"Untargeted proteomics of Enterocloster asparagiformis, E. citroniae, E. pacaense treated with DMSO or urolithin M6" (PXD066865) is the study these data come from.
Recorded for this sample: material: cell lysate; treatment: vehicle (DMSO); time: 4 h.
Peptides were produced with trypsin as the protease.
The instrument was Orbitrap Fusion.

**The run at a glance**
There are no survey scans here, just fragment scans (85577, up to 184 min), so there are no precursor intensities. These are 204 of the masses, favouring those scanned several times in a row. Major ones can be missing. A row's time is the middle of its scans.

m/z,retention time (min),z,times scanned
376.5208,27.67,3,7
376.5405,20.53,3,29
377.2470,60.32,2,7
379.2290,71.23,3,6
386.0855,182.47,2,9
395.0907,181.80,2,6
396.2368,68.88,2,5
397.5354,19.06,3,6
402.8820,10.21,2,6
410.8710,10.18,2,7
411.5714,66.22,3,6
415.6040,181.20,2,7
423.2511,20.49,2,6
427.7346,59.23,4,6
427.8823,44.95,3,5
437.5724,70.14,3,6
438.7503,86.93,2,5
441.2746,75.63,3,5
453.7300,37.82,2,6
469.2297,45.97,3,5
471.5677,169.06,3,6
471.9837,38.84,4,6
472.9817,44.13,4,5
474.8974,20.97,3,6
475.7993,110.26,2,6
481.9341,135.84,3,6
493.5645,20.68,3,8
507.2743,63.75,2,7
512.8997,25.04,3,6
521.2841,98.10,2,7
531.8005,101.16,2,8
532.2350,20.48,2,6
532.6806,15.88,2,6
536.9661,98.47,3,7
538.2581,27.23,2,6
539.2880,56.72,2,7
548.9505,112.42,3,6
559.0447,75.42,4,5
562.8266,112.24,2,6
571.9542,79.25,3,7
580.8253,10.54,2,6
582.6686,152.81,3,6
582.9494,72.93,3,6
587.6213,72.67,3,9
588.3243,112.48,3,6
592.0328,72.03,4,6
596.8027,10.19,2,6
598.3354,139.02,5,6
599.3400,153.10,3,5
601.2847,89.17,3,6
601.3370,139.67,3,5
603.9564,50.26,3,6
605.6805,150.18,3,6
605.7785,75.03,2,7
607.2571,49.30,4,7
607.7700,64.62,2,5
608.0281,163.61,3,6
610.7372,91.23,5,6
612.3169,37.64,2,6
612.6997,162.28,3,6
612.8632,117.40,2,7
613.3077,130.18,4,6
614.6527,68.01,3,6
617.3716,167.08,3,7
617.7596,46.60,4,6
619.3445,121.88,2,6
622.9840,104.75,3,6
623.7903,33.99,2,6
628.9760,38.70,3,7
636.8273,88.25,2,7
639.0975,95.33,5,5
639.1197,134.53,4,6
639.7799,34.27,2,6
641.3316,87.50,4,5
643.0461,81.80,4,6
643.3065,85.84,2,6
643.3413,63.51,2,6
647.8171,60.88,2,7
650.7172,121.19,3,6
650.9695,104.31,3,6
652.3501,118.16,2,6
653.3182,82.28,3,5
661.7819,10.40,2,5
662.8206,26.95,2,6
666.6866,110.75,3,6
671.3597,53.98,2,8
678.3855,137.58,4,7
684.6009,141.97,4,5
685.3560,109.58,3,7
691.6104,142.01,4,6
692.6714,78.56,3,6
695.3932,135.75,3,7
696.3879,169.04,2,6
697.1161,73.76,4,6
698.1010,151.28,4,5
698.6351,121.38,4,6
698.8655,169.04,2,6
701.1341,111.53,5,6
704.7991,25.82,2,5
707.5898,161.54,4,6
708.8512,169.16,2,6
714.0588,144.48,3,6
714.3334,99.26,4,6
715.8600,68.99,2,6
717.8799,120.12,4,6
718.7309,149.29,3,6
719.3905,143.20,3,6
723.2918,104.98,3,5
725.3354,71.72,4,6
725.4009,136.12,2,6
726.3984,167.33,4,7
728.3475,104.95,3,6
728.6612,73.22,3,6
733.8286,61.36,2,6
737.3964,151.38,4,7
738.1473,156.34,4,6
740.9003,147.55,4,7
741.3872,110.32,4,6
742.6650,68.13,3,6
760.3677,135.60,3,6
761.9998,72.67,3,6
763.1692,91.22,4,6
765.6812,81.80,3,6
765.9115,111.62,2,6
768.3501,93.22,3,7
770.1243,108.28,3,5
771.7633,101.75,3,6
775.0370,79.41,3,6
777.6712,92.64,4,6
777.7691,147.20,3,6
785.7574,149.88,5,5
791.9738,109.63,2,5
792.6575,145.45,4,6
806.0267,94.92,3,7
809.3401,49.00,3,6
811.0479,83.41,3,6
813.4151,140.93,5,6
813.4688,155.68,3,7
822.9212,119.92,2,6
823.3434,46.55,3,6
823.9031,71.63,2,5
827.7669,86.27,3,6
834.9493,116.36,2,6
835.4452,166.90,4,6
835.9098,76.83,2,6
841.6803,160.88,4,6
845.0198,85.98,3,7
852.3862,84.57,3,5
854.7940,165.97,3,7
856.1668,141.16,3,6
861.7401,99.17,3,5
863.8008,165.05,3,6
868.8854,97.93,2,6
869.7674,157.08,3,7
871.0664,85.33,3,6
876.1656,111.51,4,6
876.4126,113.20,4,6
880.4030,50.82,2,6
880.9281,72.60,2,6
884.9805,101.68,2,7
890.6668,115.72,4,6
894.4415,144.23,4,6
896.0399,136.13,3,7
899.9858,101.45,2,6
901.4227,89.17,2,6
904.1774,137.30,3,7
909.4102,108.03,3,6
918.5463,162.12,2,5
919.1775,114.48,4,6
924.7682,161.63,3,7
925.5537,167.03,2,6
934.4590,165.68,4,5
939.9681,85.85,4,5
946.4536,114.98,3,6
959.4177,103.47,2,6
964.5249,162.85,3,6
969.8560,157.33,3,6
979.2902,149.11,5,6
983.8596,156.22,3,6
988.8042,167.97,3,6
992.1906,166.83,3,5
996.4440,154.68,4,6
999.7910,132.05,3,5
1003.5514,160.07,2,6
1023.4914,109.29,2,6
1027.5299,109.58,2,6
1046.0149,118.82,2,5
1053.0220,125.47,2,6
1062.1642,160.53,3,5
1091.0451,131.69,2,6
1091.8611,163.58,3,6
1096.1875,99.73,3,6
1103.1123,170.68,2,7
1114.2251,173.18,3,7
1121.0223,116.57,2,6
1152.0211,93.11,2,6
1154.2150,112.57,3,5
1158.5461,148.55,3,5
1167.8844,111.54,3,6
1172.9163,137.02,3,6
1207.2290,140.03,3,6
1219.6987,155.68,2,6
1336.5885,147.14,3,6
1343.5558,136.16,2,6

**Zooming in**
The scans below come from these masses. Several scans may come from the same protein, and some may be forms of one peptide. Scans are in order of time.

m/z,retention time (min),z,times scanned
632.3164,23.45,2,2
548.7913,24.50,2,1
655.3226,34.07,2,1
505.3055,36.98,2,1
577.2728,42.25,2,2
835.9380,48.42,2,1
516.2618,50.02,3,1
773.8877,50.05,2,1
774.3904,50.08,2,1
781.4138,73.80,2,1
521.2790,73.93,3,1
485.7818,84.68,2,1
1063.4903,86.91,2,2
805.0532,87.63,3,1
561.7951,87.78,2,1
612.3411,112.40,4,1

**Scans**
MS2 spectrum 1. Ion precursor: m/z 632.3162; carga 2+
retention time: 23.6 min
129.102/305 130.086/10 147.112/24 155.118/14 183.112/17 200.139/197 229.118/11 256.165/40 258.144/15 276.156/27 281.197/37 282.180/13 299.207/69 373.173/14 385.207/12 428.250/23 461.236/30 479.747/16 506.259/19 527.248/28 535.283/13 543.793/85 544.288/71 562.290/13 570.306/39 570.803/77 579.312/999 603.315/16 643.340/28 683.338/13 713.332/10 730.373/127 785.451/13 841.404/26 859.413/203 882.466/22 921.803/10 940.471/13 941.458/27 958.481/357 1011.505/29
Assignments: no ion series assigned
Rank 1: no peptide assigned

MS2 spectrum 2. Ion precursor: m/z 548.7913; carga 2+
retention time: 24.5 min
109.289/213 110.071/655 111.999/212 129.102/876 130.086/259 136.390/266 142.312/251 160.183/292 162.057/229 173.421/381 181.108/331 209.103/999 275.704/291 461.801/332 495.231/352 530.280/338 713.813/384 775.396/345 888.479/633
Assignments:
mz,ion
775.40,y7
888.48,y8 +L
209.10,b2 +HA
129.10,y1-H2O
130.09,y1-NH3
181.11,a2
110.07,immonium H
Rank 1: HALEQGSVQK
Confidence in the match: low, 60%
Runners-up: another sequence or form (low, 40%)

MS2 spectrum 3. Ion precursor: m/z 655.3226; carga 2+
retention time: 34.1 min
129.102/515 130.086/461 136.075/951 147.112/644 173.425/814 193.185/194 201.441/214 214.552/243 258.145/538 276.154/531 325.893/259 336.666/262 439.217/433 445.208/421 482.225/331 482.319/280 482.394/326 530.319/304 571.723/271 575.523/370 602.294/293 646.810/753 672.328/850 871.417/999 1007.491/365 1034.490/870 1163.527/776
Assignments:
mz,ion
147.11,y1 +K
276.15,y2 +E
439.22,y3 +Y
672.33,b6
336.67,b6++
871.42,b8 +AQ
1034.49,b9 +Y
1163.53,b10 +E
129.10,y1-H2O
130.09,y1-NH3
258.15,y2-H2O
646.81,p-NH3++
136.08,immonium Y
Rank 1: RSAEVEAQYEK
Confidence in the match: fairly high, 90%

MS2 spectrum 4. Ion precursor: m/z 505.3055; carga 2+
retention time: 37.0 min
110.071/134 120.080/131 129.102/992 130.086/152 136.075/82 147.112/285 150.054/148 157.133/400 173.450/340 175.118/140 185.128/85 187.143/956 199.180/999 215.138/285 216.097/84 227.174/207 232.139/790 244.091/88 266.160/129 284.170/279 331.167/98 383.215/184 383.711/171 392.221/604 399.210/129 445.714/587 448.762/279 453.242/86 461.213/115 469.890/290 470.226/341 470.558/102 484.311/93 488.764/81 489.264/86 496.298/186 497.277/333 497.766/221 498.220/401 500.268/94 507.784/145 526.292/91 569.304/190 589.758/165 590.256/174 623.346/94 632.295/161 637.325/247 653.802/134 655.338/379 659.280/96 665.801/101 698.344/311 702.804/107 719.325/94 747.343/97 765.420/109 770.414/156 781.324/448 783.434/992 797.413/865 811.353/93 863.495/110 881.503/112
Assignments:
mz,ion
147.11,y1 +K
284.17,y2 +H
526.29,y4 +LE
655.34,y5 +E
783.43,y6 +K
392.22,y6++
448.76,y7++ +I
227.17,b2 +LI
484.31,b4 +KE
863.50,b7 +LEH
129.10,y1-H2O
130.09,y1-NH3
266.16,y2-H2O
637.33,y5-H2O
765.42,y6-H2O
383.22,y6-H2O++
383.71,y6-NH3++
199.18,a2
496.30,p-H2O++
500.27,internal KELE
110.07,immonium H
Rank 1: LIKELEHK
Confidence in the match: high, 99%

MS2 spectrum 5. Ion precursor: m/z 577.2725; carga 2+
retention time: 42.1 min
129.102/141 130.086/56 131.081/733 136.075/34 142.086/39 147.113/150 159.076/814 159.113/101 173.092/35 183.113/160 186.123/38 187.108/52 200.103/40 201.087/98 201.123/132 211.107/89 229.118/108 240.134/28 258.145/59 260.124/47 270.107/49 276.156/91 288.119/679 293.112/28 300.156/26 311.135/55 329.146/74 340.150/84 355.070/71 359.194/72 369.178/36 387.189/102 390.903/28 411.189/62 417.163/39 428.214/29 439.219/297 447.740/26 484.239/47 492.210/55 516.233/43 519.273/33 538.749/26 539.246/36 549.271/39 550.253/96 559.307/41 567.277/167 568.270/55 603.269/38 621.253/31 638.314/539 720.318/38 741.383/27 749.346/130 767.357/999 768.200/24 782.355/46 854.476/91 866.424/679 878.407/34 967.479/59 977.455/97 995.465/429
Against scan 3, this peptide measures about 156.10 Da lighter. Shared peaks include that scan's y1, y2 and y3. Moved by the same mass: scan 3's b6 to 516.23 (b5 here).
Assignments:
mz,ion
147.11,y1 +K
276.16,y2 +E
439.22,y3 +Y
567.28,y4 +Q
638.31,y5 +A
767.36,y6 +E
866.42,y7 +V
995.47,y8 +E
159.08,b2 +SA
288.12,b3 +E
387.19,b4 +V
516.23,b5 +E
129.10,y1-H2O
130.09,y1-NH3
258.15,y2-H2O
549.27,y4-H2O
550.25,y4-NH3
749.35,y6-H2O
977.46,y8-H2O
270.11,b3-H2O
369.18,b4-H2O
131.08,a2
260.12,a3
359.19,a4
568.27,p-H2O++
173.09,internal AE-CO
200.10,internal AQ
201.09,internal AE
201.12,internal EV-CO
211.11,internal EV-H2O
229.12,internal EV
293.11,internal YE
300.16,internal AEV
311.14,internal EAQ-H2O
329.15,internal EAQ
428.21,internal VEAQ
492.21,internal EAQY
136.08,immonium Y
Rank 1: SAEVEAQYEK
Confidence in the match: high, 99%

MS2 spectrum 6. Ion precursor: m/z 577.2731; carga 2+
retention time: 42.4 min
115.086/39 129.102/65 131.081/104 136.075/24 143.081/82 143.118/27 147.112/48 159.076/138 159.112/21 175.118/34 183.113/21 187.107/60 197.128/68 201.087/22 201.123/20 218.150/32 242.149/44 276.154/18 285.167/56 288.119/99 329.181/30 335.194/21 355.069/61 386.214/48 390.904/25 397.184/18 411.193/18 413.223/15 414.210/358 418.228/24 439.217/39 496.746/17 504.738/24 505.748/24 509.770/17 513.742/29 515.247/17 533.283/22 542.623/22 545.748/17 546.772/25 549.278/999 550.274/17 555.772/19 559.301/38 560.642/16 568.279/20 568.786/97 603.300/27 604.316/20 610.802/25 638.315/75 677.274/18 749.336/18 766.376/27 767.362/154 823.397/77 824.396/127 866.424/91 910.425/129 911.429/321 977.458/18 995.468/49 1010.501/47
The same precursor as scan 5 and at about the same time. Recurring here: that scan's b3, y1, y2, y3, y5, y6, y7 and y8.
Assignments:
mz,ion
147.11,y1 +K
276.15,y2 +E
439.22,y3 +Y
638.32,y5 +AQ
767.36,y6 +E
866.42,y7 +V
995.47,y8 +E
159.08,b2 +SA
288.12,b3 +E
129.10,y1-H2O
977.46,y8-H2O
131.08,a2
136.08,immonium Y
Rank 1: SAEVEAQYEK
Confidence in the match: high, 99%
Probable second peptide in the scan: AAVSGYNAAEAK/2 at m/z 576.29, with b2 143.08, y2 218.15, b3 242.15, b4 329.18, y4 418.23, y7 766.38, y8 823.40, y9 910.43

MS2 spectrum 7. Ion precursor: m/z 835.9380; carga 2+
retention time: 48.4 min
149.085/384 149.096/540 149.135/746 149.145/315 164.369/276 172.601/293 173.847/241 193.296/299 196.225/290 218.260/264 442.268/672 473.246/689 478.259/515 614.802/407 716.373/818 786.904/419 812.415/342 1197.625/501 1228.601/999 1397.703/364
Assignments: no ion series assigned
Rank 1: no confident match

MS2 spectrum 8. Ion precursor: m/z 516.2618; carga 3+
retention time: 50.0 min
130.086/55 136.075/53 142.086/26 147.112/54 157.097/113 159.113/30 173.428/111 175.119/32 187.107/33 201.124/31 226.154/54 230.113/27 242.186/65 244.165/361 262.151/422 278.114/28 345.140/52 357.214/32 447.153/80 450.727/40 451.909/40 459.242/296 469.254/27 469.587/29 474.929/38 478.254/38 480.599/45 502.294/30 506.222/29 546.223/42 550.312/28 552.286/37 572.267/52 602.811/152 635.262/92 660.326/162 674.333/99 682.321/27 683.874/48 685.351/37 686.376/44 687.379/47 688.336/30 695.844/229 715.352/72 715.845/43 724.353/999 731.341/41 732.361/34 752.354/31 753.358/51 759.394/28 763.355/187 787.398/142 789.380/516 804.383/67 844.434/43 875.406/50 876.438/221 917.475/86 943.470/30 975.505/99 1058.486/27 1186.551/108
Assignments:
mz,ion
175.12,y1 +R
262.15,y2 +S
506.22,y4 +ED
635.26,y5 +E
763.36,y6 +K
876.44,y7 +I
975.51,y8 +V
552.29,y9++ +Q
602.81,y10++ +T
660.33,y11++ +D
695.84,y12++ +A
724.35,y13++ +G
157.10,b2 +VG
572.27,b6
715.35,y13-H2O++
715.85,y13-NH3++
230.11,internal TQ
242.19,internal IK
345.14,internal DTQ
Rank 1: VGADTQVIKEEDSR
Confidence in the match: high, 99%

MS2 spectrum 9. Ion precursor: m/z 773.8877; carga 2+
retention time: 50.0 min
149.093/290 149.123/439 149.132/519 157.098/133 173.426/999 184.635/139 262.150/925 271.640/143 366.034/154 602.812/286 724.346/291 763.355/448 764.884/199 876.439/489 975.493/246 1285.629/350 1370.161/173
Same neutral mass as scan 8, in a different charge state and at about the same time. Recurring here: that scan's b2, y2, y6, y7, y8, y10++ and y13++.
Assignments:
mz,ion
262.15,y2 +SR
763.36,y6
876.44,y7 +I
975.49,y8 +V
602.81,y10++ +TQ
724.35,y13++ +GAD
157.10,b2 +VG
1285.63,b12
764.88,p-H2O++
Rank 1: VGADTQVIKEEDSR
Confidence in the match: high, 99%

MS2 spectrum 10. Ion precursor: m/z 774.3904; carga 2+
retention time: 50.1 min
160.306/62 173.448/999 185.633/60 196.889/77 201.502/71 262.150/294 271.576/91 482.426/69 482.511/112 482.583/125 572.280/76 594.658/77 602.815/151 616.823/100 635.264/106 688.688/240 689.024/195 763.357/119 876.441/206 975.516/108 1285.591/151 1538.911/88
Assignments:
mz,ion
262.15,y2 +SR
635.26,y5 +EED
763.36,y6 +K
876.44,y7 +I
975.52,y8 +V
602.82,y10++ +TQ
Rank 1: VGADTQVIKEEDSR at M+1
Confidence in the match: fairly high, 90%

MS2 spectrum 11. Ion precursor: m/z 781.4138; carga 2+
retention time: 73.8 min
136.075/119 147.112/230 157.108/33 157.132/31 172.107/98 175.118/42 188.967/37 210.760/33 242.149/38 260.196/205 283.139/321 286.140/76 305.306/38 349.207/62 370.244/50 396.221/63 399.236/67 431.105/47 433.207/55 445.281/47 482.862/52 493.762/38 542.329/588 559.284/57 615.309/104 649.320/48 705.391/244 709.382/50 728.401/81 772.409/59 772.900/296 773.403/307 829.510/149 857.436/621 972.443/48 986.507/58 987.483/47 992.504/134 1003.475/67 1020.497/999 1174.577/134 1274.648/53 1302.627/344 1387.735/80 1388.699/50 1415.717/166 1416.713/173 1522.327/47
Assignments:
mz,ion
147.11,y1 +K
260.20,y2 +I
445.28,y4 +GQ
542.33,y5 +P
705.39,y6 +Y
399.24,b3 +RIE
615.31,b5 +SE
728.40,b6 +L
857.44,b7 +E
1020.50,b8 +Y
559.28,b9++ +P
1174.58,b10 +G
1302.63,b11 +Q
1415.72,b12 +I
370.24,y3-H2O
1274.65,y11-H2O
1387.74,y12-H2O
1388.70,y12-NH3
1003.48,b8-NH3
992.50,a8
772.41,p-H2O++
772.90,p-NH3++
242.15,internal QI
283.14,internal PGQ
396.22,internal PGQI
136.08,immonium Y
773.40,p-NH3++ iso1
1416.71,b12 iso1
Rank 1: RIESELEYPGQIK
Confidence in the match: high, 99%

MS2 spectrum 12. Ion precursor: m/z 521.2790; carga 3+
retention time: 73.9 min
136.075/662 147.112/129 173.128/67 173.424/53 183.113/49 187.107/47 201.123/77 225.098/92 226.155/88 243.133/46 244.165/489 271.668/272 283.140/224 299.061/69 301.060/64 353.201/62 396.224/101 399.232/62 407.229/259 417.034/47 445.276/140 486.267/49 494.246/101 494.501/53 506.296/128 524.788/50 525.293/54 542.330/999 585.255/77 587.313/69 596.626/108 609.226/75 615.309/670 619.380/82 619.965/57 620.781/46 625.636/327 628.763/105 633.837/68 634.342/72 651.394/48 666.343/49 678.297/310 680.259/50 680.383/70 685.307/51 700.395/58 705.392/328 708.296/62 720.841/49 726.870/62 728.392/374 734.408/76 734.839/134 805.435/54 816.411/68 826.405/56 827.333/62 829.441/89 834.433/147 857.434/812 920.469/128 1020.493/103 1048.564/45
Same neutral mass as scan 11, in a different charge state and at about the same time. Shared peaks include that scan's b5, b6, b7, b8, y1, y4, y5 and y6.
Assignments:
mz,ion
147.11,y1 +K
445.28,y4 +GQI
542.33,y5 +P
271.67,y5++
705.39,y6 +Y
353.20,y6++
834.43,y7 +E
399.23,b3 +RIE
486.27,b4 +S
615.31,b5 +E
728.39,b6 +L
857.43,b7 +E
1020.49,b8 +Y
587.31,a5
700.40,a6
829.44,a7
243.13,internal IE
283.14,internal PGQ
396.22,internal PGQI
136.08,immonium Y
Rank 1: RIESELEYPGQIK
Confidence in the match: high, 99%

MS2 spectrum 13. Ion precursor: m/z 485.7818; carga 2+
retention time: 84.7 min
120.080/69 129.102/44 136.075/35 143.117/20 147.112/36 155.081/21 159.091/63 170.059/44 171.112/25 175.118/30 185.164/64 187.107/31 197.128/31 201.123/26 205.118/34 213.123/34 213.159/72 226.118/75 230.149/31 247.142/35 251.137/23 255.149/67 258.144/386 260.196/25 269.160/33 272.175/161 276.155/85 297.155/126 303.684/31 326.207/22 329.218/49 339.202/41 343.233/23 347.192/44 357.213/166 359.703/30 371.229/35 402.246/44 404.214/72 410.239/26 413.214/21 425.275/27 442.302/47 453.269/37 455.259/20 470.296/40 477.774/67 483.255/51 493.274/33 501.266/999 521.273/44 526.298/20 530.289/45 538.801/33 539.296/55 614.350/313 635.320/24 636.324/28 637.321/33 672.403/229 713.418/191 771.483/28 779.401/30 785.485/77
Assignments:
mz,ion
147.11,y1 +K
260.20,y2 +I
713.42,y7
357.21,y7++
171.11,b2 +AV
258.14,b3 +S
371.23,b4 +L
129.10,y1-H2O
410.24,b5-H2O
143.12,a2
230.15,a3
343.23,a4
Rank 1: AVSLGADPIK
Confidence in the match: very low, 25%
Runners-up: another sequence or form (medium, 75%)

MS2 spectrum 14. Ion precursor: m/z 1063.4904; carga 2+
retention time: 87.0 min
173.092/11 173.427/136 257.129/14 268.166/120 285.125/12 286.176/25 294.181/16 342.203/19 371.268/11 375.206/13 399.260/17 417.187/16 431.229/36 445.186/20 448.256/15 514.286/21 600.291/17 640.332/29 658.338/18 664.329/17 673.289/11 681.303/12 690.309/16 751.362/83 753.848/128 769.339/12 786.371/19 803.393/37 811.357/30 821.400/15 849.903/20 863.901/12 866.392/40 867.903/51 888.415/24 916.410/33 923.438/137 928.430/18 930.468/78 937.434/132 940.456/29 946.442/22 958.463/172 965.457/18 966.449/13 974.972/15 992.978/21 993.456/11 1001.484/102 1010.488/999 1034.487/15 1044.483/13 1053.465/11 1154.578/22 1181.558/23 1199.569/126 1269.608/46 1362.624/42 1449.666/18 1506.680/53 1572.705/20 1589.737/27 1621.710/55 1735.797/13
Assignments: no ion series assigned
Rank 1: unknown

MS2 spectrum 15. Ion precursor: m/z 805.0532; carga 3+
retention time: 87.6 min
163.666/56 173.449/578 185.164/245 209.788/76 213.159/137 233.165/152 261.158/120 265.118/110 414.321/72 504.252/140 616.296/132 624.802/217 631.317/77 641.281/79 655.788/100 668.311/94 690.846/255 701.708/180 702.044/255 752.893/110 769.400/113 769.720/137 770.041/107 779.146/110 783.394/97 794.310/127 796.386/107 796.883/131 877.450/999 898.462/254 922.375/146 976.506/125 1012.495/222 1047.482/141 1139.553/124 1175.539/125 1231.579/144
Assignments: no ion series assigned
Rank 1: none found

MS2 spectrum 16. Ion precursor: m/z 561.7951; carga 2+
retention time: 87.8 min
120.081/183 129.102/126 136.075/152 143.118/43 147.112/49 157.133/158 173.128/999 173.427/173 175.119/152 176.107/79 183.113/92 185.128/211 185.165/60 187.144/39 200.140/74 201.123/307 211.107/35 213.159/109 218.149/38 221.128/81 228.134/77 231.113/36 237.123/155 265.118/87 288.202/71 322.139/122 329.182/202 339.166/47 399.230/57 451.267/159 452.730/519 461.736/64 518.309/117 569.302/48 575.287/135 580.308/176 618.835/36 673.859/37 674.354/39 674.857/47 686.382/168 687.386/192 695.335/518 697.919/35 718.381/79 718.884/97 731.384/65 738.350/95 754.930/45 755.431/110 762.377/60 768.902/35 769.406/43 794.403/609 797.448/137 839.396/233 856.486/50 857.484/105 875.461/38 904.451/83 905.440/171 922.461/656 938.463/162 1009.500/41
Assignments:
mz,ion
175.12,y1 +R
288.20,y2 +L
451.27,y3 +Y
580.31,y4 +E
695.34,y5 +D
794.40,y6 +V
922.46,y7 +Q
461.74,y7++
201.12,b2 +SI
329.18,b3 +Q
339.17,y5-H2O++
904.45,y7-H2O
905.44,y7-NH3
452.73,y7-H2O++
183.11,b2-H2O
173.13,a2
200.14,internal QV-CO
228.13,internal QV
136.08,immonium Y
Rank 1: SIQVDEYLR
Confidence in the match: high, 98%

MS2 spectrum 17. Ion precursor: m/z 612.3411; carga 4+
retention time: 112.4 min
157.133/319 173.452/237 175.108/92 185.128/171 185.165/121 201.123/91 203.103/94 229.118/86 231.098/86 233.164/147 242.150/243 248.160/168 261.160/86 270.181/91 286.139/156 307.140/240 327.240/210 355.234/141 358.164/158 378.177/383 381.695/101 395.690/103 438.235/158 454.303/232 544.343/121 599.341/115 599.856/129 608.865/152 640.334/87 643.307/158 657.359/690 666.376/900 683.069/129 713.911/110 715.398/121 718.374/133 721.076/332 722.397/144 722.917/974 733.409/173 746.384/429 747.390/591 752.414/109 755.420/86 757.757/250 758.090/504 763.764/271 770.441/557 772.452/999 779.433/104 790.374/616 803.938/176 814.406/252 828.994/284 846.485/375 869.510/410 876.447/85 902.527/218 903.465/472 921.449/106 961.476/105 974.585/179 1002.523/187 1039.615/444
Assignments: no ion series assigned
Rank 1: unidentified
A peptide near this m/z would explain some peaks: AIGLVIPELNGK/2 at m/z 612.37, with b2 185.13, b3 242.15, b4 355.23, b5 454.30, y6 657.36, y7 770.44, y8 869.51, y10 1039.62

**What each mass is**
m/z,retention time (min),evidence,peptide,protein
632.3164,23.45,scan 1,unlabelled,-
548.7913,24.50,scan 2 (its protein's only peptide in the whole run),HALEQGSVQK (uncertain),"NAD(P)/FAD-dependent oxidoreductase (A0ABV1DA05), if the peptide is right (rests on one peptide)"
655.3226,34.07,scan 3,RSAEVEAQYEK,rny
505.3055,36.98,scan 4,LIKELEHK,rny
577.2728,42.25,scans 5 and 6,SAEVEAQYEK,rny
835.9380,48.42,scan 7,unlabelled,-
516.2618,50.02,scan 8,VGADTQVIKEEDSR,Pyridine nucleotide-disulfide oxidoreductase (C0D871)
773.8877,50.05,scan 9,VGADTQVIKEEDSR,Pyridine nucleotide-disulfide oxidoreductase (C0D871)
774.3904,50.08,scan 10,VGADTQVIKEEDSR at M+1,Pyridine nucleotide-disulfide oxidoreductase (C0D871)
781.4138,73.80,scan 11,RIESELEYPGQIK,rny
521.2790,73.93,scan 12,RIESELEYPGQIK,rny
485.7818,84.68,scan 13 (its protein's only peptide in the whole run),AVSLGADPIK (only a guess),"ade, if the peptide is right (rests on one peptide)"
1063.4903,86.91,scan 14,unlabelled,-
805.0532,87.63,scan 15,unlabelled,-
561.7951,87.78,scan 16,SIQVDEYLR,Pyridine nucleotide-disulfide oxidoreductase (C0D871)
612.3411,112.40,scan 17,unlabelled,-

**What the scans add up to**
- Scans 3, 4, 5, 6, 11 and 12: 4 peptides of Ribonuclease Y (rny, C0CZ23, [Clostridium] asparagiforme). These scans cover residues 124-134, 169-176 and 489-501 of its 515 residues.
- Scans 8, 9, 10 and 16: 2 peptides of Pyridine nucleotide-disulfide oxidoreductase (CLOSTASPAR_05469, C0D871, [Clostridium] asparagiforme). These scans cover residues 256-264 and 330-343 of its 410 residues.